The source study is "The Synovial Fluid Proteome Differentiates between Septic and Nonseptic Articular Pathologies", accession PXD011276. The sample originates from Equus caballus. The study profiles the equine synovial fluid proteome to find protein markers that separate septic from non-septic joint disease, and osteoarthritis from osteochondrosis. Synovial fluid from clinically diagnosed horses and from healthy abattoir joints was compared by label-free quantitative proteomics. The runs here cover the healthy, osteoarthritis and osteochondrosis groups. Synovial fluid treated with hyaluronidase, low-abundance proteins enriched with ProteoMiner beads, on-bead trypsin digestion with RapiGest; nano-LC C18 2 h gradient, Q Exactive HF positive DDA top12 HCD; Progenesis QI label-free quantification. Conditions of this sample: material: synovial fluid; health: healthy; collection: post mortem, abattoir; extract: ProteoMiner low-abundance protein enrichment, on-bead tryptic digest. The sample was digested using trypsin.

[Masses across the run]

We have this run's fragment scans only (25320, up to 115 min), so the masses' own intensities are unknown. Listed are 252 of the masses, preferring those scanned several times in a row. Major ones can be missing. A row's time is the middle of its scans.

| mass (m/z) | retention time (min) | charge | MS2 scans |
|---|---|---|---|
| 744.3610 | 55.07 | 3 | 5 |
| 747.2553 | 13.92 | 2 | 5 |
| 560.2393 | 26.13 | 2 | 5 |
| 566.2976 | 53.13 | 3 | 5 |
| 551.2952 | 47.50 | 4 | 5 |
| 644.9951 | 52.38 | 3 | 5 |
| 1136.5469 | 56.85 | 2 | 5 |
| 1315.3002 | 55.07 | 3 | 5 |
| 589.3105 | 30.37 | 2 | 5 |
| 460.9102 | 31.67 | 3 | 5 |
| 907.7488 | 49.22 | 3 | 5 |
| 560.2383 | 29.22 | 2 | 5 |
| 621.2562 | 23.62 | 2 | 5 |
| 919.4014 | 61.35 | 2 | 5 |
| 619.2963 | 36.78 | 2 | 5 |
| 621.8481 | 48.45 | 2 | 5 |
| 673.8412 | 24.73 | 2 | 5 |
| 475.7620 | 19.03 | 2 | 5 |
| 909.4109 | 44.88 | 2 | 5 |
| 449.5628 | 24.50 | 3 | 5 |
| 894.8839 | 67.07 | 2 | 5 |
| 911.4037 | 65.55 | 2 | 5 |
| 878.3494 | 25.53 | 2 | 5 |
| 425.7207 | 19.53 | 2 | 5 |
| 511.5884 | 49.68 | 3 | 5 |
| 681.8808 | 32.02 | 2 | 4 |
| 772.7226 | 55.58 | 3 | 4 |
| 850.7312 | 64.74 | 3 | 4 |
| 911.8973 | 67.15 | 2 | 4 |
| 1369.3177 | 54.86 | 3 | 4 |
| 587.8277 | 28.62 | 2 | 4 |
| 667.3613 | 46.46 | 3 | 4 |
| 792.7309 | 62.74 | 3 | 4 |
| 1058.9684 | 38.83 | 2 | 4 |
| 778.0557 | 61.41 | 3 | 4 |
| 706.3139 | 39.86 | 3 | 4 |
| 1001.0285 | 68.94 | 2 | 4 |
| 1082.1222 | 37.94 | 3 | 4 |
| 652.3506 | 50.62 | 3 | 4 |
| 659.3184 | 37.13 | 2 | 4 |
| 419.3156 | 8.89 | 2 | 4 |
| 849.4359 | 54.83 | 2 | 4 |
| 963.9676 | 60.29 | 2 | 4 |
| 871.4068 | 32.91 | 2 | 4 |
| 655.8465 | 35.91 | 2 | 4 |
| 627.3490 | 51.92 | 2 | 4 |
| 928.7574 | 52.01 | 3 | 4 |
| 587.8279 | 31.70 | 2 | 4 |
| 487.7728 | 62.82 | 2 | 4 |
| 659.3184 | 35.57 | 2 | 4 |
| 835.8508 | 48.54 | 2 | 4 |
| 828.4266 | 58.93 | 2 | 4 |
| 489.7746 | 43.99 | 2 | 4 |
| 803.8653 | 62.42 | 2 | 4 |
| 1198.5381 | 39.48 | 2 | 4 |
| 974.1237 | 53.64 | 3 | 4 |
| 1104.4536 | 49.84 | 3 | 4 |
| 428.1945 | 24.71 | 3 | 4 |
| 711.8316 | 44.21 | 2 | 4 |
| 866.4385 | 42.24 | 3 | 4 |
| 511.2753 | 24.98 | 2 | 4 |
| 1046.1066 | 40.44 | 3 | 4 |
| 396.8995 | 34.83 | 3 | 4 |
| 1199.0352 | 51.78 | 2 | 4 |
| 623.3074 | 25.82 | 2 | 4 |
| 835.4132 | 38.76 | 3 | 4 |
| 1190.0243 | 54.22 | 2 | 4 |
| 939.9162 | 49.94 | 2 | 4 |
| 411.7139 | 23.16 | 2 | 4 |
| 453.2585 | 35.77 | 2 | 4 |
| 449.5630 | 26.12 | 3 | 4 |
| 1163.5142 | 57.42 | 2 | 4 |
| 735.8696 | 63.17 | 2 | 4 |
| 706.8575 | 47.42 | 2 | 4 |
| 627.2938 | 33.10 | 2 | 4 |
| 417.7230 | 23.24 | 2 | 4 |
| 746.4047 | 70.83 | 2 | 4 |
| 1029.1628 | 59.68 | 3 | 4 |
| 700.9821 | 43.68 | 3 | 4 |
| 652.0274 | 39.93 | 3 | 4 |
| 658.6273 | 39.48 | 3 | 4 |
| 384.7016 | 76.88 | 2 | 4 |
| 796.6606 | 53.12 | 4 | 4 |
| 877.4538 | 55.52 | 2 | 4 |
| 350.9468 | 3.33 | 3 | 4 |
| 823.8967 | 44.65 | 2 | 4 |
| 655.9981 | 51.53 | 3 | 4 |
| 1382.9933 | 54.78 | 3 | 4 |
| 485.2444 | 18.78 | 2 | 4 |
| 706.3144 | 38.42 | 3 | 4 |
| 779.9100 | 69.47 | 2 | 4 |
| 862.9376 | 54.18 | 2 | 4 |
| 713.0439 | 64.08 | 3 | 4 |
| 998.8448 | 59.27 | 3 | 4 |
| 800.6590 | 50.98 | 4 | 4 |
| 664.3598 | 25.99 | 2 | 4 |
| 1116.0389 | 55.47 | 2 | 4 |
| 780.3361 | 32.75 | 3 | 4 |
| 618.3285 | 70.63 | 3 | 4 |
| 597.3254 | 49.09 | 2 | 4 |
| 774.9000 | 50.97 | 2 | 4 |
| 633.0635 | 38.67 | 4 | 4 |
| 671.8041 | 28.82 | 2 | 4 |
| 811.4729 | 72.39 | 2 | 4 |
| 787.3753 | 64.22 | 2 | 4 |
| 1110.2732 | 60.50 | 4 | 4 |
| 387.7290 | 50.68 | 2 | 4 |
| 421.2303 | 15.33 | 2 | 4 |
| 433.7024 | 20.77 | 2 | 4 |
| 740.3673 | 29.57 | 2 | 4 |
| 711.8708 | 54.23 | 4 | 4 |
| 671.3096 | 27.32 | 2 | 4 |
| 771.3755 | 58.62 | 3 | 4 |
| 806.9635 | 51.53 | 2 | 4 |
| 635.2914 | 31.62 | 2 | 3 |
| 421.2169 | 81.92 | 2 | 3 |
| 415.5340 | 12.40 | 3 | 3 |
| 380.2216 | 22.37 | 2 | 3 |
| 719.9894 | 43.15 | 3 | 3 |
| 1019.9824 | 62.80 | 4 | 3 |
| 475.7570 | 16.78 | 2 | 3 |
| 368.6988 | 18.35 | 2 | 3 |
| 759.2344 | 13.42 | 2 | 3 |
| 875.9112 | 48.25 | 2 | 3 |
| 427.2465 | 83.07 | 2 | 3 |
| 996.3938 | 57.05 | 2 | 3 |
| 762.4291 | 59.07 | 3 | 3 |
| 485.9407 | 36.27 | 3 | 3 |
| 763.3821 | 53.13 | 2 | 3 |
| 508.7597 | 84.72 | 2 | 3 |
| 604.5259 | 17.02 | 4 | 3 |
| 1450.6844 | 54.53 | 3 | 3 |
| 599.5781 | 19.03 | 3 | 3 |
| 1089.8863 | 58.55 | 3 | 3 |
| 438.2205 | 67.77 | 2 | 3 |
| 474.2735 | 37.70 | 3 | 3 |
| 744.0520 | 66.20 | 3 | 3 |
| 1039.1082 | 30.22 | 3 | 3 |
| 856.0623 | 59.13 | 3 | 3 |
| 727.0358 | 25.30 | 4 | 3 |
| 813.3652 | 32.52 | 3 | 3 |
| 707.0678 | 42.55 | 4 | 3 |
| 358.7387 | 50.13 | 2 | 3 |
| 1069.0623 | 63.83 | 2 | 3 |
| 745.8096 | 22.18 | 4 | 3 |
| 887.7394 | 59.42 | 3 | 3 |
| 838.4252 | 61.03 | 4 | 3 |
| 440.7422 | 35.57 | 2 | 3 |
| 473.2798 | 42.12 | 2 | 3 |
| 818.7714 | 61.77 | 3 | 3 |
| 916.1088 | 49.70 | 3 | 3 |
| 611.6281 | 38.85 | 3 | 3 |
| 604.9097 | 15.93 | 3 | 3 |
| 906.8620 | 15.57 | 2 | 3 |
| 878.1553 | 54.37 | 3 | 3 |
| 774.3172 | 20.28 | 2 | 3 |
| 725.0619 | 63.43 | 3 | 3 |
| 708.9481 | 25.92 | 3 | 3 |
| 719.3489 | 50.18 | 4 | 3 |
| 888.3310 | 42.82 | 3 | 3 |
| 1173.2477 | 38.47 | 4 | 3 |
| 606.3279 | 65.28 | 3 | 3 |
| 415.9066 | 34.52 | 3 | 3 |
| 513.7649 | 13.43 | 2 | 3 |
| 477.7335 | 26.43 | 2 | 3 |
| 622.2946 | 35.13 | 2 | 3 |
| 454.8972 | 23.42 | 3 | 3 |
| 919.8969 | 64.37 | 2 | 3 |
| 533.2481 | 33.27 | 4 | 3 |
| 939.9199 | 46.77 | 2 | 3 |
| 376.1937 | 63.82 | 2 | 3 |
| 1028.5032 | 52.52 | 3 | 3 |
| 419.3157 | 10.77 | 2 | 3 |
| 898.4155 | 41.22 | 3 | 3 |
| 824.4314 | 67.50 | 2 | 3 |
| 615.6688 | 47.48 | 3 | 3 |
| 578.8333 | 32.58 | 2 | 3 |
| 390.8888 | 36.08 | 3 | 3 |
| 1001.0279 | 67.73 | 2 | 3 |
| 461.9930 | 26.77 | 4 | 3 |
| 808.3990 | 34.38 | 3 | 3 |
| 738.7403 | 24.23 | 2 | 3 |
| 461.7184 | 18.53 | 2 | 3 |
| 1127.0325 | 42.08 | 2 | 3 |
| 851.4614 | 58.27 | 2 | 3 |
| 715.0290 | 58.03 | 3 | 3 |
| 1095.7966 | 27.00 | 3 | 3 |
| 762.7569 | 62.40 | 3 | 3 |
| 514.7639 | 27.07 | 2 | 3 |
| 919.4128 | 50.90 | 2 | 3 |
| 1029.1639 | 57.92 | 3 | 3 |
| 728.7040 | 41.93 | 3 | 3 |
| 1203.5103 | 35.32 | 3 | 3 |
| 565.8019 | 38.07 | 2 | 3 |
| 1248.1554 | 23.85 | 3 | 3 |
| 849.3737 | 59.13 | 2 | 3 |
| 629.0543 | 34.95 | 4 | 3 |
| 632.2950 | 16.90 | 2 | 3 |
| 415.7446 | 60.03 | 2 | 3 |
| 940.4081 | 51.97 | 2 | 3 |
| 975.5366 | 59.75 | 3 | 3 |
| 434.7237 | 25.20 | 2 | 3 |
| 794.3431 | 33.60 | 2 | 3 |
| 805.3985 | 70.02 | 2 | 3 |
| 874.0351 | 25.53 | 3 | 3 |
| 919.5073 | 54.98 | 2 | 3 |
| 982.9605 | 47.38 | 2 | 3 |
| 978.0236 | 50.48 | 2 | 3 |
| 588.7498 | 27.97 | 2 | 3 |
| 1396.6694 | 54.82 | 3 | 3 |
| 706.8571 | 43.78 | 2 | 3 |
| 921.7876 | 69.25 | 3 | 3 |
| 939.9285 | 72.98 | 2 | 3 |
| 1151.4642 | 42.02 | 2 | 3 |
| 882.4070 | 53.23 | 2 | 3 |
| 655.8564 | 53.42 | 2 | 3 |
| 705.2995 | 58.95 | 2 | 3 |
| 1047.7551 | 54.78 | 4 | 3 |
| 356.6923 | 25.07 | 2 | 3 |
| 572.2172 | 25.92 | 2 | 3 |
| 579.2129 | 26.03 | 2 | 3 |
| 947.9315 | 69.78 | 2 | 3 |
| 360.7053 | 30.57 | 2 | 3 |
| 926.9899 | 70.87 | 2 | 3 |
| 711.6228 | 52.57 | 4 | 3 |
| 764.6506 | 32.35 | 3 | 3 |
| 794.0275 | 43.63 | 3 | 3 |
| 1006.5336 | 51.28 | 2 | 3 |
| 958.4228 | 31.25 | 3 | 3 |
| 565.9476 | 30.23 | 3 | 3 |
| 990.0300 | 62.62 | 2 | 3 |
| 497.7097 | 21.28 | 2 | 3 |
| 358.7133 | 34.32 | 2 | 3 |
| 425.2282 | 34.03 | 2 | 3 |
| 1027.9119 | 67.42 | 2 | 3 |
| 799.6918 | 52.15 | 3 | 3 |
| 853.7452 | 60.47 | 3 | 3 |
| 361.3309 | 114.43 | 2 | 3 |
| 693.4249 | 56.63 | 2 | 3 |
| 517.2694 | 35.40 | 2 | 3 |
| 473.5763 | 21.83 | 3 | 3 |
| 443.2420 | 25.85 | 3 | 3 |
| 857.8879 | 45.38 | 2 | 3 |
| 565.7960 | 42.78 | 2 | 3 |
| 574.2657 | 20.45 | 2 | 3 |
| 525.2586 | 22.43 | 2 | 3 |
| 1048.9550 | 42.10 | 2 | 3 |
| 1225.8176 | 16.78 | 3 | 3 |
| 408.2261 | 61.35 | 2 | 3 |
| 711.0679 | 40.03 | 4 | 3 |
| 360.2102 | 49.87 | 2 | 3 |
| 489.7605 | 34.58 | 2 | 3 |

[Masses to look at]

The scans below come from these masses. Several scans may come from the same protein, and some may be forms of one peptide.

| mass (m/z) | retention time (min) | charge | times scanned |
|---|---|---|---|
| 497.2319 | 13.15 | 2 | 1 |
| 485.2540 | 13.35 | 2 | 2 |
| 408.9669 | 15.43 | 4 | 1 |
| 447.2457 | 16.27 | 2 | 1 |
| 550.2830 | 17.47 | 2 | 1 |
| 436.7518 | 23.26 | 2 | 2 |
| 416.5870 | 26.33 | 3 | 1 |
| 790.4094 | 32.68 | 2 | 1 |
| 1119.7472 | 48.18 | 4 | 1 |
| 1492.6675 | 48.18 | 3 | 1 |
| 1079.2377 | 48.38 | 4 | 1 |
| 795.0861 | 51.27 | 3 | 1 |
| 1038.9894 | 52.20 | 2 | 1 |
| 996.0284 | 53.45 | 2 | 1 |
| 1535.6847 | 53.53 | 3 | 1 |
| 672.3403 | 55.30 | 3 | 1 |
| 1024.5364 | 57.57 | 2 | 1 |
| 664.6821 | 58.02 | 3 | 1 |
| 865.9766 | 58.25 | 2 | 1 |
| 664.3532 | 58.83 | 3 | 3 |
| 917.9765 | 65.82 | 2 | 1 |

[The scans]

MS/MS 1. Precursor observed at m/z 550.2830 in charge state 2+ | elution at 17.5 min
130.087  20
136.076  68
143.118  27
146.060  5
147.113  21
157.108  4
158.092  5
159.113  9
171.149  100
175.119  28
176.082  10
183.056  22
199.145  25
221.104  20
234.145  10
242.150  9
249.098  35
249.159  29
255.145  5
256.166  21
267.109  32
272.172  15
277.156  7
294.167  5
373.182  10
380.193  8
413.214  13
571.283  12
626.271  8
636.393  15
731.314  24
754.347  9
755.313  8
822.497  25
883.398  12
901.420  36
Likeliest peptide: VVGIC(+57.02)GTHEK (very high)
Source protein: Prostaglandin reductase 2 (PTGR2, F6T1P0)
Fragment assignments: y1-NH3 = 130.087, y1 = 147.113, a2 = 171.149, b2 = 199.145, b3 = 256.166, y3 = 413.214, y5 = 571.283, y6 = 731.314, y8 = 901.420

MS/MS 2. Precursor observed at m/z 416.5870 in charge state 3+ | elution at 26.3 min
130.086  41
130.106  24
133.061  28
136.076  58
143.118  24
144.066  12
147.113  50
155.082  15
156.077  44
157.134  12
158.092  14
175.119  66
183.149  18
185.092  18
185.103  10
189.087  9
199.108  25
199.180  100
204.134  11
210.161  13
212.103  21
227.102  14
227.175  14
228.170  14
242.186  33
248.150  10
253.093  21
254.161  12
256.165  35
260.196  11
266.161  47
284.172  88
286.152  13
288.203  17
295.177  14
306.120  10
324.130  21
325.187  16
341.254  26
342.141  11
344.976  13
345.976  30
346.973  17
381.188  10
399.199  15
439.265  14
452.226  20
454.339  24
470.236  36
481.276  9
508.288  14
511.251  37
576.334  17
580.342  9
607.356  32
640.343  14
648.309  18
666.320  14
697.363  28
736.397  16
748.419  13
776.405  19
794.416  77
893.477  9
Likeliest peptide: LIKVPGGLADHK (very high)
Source protein: Decorin (DCN, O46542)
Fragment assignments: y1-NH3 = 130.086, y1 = 147.113, a2 = 199.180, int. PGG = 212.103, b2 = 227.175, y2-H2O = 266.161, y2 = 284.172, int. ADH = 324.130, int. PGGL = 325.187, int. IKV = 341.254, y3-H2O = 381.188, y3 = 399.199, y4-H2O = 452.226, b4 = 454.339, y4 = 470.236, int. PGGLAD = 511.251, y6 = 640.343, y7 = 697.363, y8-H2O = 776.405, y8 = 794.416, y9 = 893.477

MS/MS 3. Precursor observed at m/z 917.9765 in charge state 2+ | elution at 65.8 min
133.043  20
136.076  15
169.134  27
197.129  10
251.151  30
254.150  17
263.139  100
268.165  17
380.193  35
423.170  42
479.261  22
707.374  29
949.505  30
Likeliest peptide: IHEVLDLEPLGPVC(+57.02)PF (high)
Source protein: Decorin (DCN, O46542)
Fragment assignments: immonium C(cam) = 133.043, int. PV-CO = 169.134, int. PV = 197.129, b2 = 251.151, int. GPV = 254.150, y2 = 263.139, int. PLG = 268.165, b3 = 380.193, y3 = 423.170, b4 = 479.261, b6 = 707.374, b8 = 949.505

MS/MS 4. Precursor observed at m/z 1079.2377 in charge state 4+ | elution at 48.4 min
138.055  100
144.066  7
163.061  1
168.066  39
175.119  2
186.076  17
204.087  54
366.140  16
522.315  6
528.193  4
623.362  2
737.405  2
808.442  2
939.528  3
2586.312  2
Likeliest peptide: not identified

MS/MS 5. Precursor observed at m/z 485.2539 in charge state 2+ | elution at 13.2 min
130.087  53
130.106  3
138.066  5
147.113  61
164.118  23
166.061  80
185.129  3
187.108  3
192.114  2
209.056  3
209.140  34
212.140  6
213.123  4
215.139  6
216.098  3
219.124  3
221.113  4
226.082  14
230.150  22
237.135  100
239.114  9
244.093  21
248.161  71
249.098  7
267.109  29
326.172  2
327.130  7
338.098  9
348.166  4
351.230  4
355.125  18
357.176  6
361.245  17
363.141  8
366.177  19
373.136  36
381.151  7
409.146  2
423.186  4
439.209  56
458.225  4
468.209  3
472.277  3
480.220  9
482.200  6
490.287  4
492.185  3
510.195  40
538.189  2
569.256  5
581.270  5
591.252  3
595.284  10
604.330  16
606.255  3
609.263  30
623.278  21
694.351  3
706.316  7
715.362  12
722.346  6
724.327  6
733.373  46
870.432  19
Likeliest peptide: VHENEITK (very high)
Source protein: Decorin (DCN, O46542)
Fragment assignments: y1-NH3 = 130.087, y1 = 147.113, a2 = 209.140, int. IT = 215.139, int. EN-CO = 216.098, b2-H2O = 219.124, int. EN-H2O = 226.082, y2-H2O = 230.150, b2 = 237.135, int. HE-CO = 239.114, int. EN = 244.093, y2 = 248.161, int. HE-H2O = 249.098, int. HE = 267.109, b3-H2O = 348.166, int. ENE-H2O = 355.125, int. NEI = 357.176, y3 = 361.245, int. HEN-H2O = 363.141, b3 = 366.177, int. ENE = 373.136, int. HEN = 381.151, int. NEIT = 458.225, y4-H2O = 472.277, b4 = 480.220, y4 = 490.287, int. HENE = 510.195, a5 = 581.270, b5-H2O = 591.252, y5 = 604.330, b5 = 609.263, a6 = 694.351, y6-H2O = 715.362, b6 = 722.346, y6 = 733.373, y7 = 870.432

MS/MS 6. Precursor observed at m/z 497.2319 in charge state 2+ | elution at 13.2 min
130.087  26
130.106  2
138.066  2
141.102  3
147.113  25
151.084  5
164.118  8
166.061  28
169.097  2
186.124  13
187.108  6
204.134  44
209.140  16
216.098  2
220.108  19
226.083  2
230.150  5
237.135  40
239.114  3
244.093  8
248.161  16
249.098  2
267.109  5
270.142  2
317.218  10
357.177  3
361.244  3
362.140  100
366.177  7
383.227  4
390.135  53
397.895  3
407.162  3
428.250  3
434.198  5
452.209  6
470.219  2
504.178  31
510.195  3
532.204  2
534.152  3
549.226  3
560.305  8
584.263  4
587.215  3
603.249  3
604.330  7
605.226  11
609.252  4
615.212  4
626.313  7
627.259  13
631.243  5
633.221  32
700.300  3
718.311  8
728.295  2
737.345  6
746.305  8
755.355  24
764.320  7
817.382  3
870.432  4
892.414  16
Against scan 5, the neutral mass is about 23.96 Da heavier. Shared peaks include scan 5's b2, y1, y2, y3 and y5. Shifted by that mass: that scan's b3 to 390.135, b4 to 504.178, b5 to 633.221, b6 to 746.305.
Likeliest peptide: VHENEITK and an aluminium ion in place of three protons (+23.958 Da), position not fixed by the fragments (high)
Source protein: Decorin (DCN, O46542)
Fragment assignments: y1-NH3 = 130.087, y1 = 147.113, a2 = 209.140, int. NE-CO = 216.098, int. NE-H2O = 226.083, y2-H2O = 230.150, b2 = 237.135, int. NE = 244.093, y2 = 248.161, int. NEI = 357.177, y3 = 361.244, a3 = 362.140, b3 = 390.135, b4 = 504.178, int. HE(+23.96)NE = 534.152, y5 = 604.330, a5 = 605.226, b5-H2O = 615.212, b5 = 633.221, a6 = 718.311, b6-H2O = 728.295, b6 = 746.305

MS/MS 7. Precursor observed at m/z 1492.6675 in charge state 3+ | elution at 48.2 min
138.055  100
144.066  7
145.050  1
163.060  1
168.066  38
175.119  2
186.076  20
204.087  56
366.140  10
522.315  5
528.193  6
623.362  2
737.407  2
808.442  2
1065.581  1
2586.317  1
Likeliest peptide: unknown

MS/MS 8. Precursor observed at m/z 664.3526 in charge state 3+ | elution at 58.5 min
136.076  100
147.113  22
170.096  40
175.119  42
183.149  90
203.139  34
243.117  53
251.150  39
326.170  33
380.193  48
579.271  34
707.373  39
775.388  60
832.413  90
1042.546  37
Compared with scan 3, this peptide measures about 156.10 Da heavier. Recurring here: scan 3's b2, b3 and b6. Shifted by that mass: scan 3's y3 to 579.271 (y4 here).
Likeliest peptide: IHEVLDLEPLGPVC(+57.02)PFR (very high)
Source protein: Decorin (DCN, O46542)
Fragment assignments: y1 = 175.119, b2 = 251.150, b3 = 380.193, y4 = 579.271, b6 = 707.373, y6 = 775.388, y7 = 832.413, y9 = 1042.546

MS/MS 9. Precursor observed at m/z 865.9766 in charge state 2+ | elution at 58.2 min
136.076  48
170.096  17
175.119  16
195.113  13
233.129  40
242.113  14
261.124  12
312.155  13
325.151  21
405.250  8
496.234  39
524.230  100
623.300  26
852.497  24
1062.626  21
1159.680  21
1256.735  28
Likeliest peptide: DVPYPPPLPPAVEAIR (high)
Source protein: Prostaglandin reductase 2 (PTGR2, F6T1P0)
Fragment assignments: immonium Y = 136.076, y1 = 175.119, b3 = 312.155, int. PPPL = 405.250, y8 = 852.497, y10 = 1062.626, y11 = 1159.680, y12 = 1256.735

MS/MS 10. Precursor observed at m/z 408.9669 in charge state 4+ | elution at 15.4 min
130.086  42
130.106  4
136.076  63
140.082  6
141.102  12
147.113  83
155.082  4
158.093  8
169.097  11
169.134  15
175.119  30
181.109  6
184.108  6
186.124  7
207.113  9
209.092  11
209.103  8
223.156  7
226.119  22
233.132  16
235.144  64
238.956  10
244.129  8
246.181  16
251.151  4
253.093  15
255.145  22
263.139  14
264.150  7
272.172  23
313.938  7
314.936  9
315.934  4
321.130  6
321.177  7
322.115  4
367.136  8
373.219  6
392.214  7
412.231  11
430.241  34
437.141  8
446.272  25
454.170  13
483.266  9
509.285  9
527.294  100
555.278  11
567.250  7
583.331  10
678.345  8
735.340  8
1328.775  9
Likeliest peptide: DKKPALSNHDPGTPR (very high)
Source protein: Amyloid beta A4 precursor protein-binding family B member 1-interacting protein (APBB1IP, F6WE40)
Fragment assignments: int. PA-CO = 141.102, int. PG = 155.082, y1-NH3 = 158.093, int. PA = 169.097, y1 = 175.119, y4-NH3²⁺ = 207.113, b2-H2O = 226.119, b4²⁺ = 235.144, b2 = 244.129, int. HD = 253.093, y2-NH3 = 255.145, y5²⁺ = 264.150, y2 = 272.172, int. NHD = 367.136, y3 = 373.219, y4-H2O = 412.231, y4 = 430.241, int. SNHD = 454.170, y5-H2O = 509.285, y5 = 527.294

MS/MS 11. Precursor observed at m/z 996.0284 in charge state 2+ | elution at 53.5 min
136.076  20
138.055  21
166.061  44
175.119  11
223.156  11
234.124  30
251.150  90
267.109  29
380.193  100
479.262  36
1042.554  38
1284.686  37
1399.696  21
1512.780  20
The same neutral mass as scan 8, at another charge, but 5 min earlier. The peaks in common include scan 8's b2, b3, y1 and y9.
Likeliest peptide: IHEVLDLEPLGPVC(+57.02)PFR (high)
Source protein: Decorin (DCN, O46542)
Fragment assignments: y1 = 175.119, a2 = 223.156, b2 = 251.150, int. HE = 267.109, b3 = 380.193, b4 = 479.262, y9 = 1042.554, y11 = 1284.686, y12 = 1399.696, y13 = 1512.780

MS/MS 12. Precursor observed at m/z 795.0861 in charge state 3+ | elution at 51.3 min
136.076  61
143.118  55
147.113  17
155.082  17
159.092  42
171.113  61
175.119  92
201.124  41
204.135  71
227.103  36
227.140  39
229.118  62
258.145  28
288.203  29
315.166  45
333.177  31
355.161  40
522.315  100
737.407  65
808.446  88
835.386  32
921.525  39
Likeliest peptide: LGLSFNSISAVDNGSLANTPHLR (high)
Source protein: Decorin (DCN, O46542)
Fragment assignments: a2 = 143.118, b2 = 171.113, y1 = 175.119, int. LS = 201.124, int. GLS = 258.145, y2 = 288.203, int. NSI = 315.166, y4 = 522.315, y6 = 737.407, y7 = 808.446, y8 = 921.525

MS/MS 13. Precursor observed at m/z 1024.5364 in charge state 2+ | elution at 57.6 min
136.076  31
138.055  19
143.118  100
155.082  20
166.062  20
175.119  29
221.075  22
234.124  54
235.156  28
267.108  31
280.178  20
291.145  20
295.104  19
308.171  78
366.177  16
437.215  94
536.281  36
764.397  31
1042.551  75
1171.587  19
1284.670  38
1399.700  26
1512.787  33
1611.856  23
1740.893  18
Relative to scan 11, the neutral mass is about 57.02 Da heavier. Shared peaks include that scan's y1, y9, y11, y12 and y13. Shifted by that mass: that scan's b2 to 308.171, b3 to 437.215, b4 to 536.281.
Likeliest peptide: (+57.02)-IHEVLDLEPLGPVC(+57.02)PFR (low); or IH(+57.02)EVLDLEPLGPVC(+57.02)PFR (very low)
Source protein: Decorin (DCN, O46542), if the peptide is right
Fragment assignments for the leading candidate: a1 = 143.118, int. GP = 155.082, y1 = 175.119, int. HE = 267.108, a2 = 280.178, b2 = 308.171, int. HEV = 366.177, b3 = 437.215, b4 = 536.281, b6 = 764.397, y9 = 1042.551, y10 = 1171.587, y11 = 1284.670, y12 = 1399.700, y13 = 1512.787, y14 = 1611.856, y15 = 1740.893

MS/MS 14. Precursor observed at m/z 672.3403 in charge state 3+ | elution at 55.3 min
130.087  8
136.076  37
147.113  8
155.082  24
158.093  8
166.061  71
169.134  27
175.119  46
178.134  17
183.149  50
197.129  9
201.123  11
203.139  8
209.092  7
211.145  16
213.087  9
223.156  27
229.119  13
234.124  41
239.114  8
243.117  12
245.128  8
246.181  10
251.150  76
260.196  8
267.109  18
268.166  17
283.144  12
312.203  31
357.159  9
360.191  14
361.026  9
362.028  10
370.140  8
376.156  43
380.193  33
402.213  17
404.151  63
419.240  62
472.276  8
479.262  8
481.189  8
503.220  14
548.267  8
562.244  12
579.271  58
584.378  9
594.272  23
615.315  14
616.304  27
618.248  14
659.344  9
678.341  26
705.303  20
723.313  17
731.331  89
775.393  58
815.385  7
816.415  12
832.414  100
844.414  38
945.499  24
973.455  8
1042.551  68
Against scan 11, the neutral mass is about 23.96 Da heavier. The peaks in common include scan 11's b2, y1 and y9. Shifted by that mass: scan 11's b3 to 404.151, b4 to 503.220.
Likeliest peptide: IHEVLDLEPLGPVC(+57.02)PFR with an aluminium ion in place of three protons (+23.958 Da); the site is not settled (high)
Source protein: Decorin (DCN, O46542)
Fragment assignments: int. GP = 155.082, y1-NH3 = 158.093, int. PV-CO = 169.134, y1 = 175.119, int. PL-CO = 183.149, int. PV = 197.129, int. LD-CO = 201.123, int. PL = 211.145, a2 = 223.156, int. LD = 229.119, int. PF = 245.128, b2 = 251.150, int. PLG = 268.166, int. PVC(+57.02) = 357.159, a3 = 376.156, y3-NH3 = 402.213, b3 = 404.151, y3 = 419.240, int. E(+23.96)VLD = 481.189, b4 = 503.220, y4-NH3 = 562.244, y4 = 579.271, b5 = 616.304, y5 = 678.341, b6 = 731.331, y6 = 775.393, y7-NH3 = 815.385, a7 = 816.415, y7 = 832.414, b7 = 844.414, y8 = 945.499, b8 = 973.455, y9 = 1042.551

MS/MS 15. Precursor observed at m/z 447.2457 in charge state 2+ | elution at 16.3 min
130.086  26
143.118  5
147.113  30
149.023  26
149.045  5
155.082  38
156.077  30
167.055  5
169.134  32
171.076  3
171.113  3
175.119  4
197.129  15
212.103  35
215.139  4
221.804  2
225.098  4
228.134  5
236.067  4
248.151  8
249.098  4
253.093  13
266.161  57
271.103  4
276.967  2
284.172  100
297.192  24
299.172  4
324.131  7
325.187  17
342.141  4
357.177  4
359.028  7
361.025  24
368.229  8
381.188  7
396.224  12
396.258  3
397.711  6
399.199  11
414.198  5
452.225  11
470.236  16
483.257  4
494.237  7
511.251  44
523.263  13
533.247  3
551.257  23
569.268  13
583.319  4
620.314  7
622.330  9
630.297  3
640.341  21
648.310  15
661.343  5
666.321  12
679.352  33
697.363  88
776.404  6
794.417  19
Compared with scan 2, this peptide measures about 354.26 Da lighter. Recurring here: that scan's y1, y2, y3, y4, y6, y7 and y8.
Likeliest peptide: VPGGLADHK (very high)
Source protein: Decorin (DCN, O46542)
Fragment assignments: y1-NH3 = 130.086, int. GL-CO = 143.118, y1 = 147.113, int. PG = 155.082, a2 = 169.134, int. GL = 171.113, b2 = 197.129, int. PGG = 212.103, int. DH-CO = 225.098, int. GGL = 228.134, int. DH = 253.093, y2-H2O = 266.161, y2 = 284.172, int. GGLA = 299.172, int. ADH = 324.131, int. PGGL = 325.187, int. GLAD = 357.177, y3-H2O = 381.188, int. PGGLA = 396.224, y8²⁺ = 397.711, y3 = 399.199, y4-H2O = 452.225, y4 = 470.236, int. PGGLAD = 511.251, y5 = 583.319, y6-H2O = 622.330, y6 = 640.341, y7-H2O = 679.352, y7 = 697.363, y8-H2O = 776.404, y8 = 794.417

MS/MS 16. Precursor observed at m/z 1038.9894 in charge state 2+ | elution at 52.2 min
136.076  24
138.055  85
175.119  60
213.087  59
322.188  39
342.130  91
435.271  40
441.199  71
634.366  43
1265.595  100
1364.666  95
Likeliest peptide: AGGSPDEVVC(+57.02)EENVAQIFR (high)
Source protein: Tubulin-specific chaperone D (TBCD, A0A9L0T322)
Fragment assignments: y1 = 175.119, int. PD = 213.087, y2 = 322.188, int. PDE = 342.130, y3 = 435.271, int. PDEV = 441.199, y5 = 634.366, y10 = 1265.595, y11 = 1364.666

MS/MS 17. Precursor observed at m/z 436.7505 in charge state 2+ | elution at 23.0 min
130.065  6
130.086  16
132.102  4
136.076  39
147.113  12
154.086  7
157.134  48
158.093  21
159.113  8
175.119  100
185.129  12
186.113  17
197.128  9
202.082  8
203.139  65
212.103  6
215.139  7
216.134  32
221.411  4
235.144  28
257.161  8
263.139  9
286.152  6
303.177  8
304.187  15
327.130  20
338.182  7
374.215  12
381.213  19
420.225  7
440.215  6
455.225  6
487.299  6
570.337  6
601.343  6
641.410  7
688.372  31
Likeliest peptide: ALSNLAQR (very high)
Source protein: Tubulin-specific chaperone D (TBCD, A0A9L0T322)
Fragment assignments: a2 = 157.134, y1-NH3 = 158.093, y1 = 175.119, b2 = 185.129, y2-NH3 = 286.152, y2 = 303.177, y3 = 374.215, y4 = 487.299, y5 = 601.343, y6 = 688.372

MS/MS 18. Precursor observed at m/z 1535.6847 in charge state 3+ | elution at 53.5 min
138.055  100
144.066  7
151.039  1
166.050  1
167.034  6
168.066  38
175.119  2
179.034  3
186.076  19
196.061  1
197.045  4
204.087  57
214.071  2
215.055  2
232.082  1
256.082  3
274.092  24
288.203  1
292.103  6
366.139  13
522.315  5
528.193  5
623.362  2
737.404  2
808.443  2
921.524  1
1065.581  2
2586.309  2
Likeliest peptide: no peptide assigned

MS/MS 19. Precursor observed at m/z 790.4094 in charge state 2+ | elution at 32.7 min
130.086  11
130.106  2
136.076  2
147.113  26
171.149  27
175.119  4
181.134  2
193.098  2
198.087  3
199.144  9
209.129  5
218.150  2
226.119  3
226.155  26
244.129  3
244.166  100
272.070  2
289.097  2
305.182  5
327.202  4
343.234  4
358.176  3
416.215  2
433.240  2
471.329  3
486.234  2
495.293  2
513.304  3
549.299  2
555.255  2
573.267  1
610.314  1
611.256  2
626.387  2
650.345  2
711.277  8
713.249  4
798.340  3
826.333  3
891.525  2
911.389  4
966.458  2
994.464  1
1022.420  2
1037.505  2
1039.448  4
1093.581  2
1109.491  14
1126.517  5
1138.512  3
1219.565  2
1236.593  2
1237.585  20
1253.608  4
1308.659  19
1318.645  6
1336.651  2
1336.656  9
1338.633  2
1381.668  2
Likeliest peptide: VVQC(+57.02)SDLGLDKVPK and a sodium ion in place of a proton (+21.982 Da), position not fixed by the fragments (high)
Source protein: Decorin (DCN, O46542)
Fragment assignments: y1-NH3 = 130.086, y1 = 147.113, a2 = 171.149, b2-H2O = 181.134, b2 = 199.144, y2-H2O = 226.155, int. DK = 244.129, y2 = 244.166, int. QC(+57.02) = 289.097, b3 = 327.202, y3 = 343.234, y4 = 471.329, b6 = 711.277, b9 = 994.464, y10 = 1093.581, b10 = 1109.491, b11-H2O = 1219.565, y11-NH3 = 1236.593, b11 = 1237.585, y11 = 1253.608, a12 = 1308.659, b12-H2O = 1318.645, b12 = 1336.656, y12 = 1381.668

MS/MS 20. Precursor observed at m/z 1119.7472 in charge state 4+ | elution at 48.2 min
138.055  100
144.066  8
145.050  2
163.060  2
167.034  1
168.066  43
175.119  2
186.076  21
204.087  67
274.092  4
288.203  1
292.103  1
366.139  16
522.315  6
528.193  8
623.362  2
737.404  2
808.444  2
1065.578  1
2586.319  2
Likeliest peptide: no reliable match

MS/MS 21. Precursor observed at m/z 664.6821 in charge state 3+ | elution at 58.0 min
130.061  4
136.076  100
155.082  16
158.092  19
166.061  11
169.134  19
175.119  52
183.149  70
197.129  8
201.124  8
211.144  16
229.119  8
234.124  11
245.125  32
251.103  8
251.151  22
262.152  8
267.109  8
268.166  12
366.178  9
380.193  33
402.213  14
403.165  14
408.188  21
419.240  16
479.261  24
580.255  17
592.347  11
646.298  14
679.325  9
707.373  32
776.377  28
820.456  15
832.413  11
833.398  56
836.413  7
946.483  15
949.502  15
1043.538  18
Likeliest peptide: unassigned

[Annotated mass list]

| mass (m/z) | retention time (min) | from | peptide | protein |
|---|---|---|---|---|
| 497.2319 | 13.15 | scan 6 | VHENEITK with an aluminium ion in place of three protons (+23.958 Da); the site is not settled | DCN |
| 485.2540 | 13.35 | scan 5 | VHENEITK | DCN |
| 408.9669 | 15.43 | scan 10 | DKKPALSNHDPGTPR | APBB1IP |
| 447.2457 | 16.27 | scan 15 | VPGGLADHK | DCN |
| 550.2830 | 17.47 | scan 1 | VVGIC(+57.02)GTHEK | PTGR2 |
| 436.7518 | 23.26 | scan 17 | ALSNLAQR | TBCD |
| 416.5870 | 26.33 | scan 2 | LIKVPGGLADHK | DCN |
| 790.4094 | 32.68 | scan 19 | VVQC(+57.02)SDLGLDKVPK with a sodium ion in place of a proton (+21.982 Da) (unlocalised) | DCN |
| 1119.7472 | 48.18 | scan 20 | no label | - |
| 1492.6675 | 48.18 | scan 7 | no label | - |
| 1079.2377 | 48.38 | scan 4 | no label | - |
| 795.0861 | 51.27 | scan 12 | LGLSFNSISAVDNGSLANTPHLR | DCN |
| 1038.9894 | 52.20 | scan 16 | AGGSPDEVVC(+57.02)EENVAQIFR | TBCD |
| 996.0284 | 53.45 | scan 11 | IHEVLDLEPLGPVC(+57.02)PFR | DCN |
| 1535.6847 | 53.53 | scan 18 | no label | - |
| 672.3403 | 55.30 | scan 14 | IHEVLDLEPLGPVC(+57.02)PFR with an aluminium ion in place of three protons (+23.958 Da); the site is not settled | DCN |
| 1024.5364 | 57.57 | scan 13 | (+57.02)-IHEVLDLEPLGPVC(+57.02)PFR (uncertain) | DCN, if the peptide is right |
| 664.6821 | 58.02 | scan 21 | no label | - |
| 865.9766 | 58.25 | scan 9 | DVPYPPPLPPAVEAIR | PTGR2 |
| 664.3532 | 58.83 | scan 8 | IHEVLDLEPLGPVC(+57.02)PFR | DCN |
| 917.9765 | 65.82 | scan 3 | IHEVLDLEPLGPVC(+57.02)PF | DCN |

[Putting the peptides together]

- Scans 1 and 9: 2 peptides of Prostaglandin reductase 2 (PTGR2, F6T1P0). These scans cover residues 183-192 and 262-277 of its 351 residues.
- Scans 2, 3, 5, 6, 8, 11, 12, 14, 15 and 19: 7 peptides of Decorin (DCN, O46542). These scans cover residues 42-58, 65-78, 158-165, 251-273 and 282-293 of its 360 residues. Scan 13 may belong here too.
- Scans 16 and 17: 2 peptides of Tubulin-specific chaperone D (TBCD, A0A9L0T322). These scans cover residues 586-593 and 833-851 of its 1330 residues.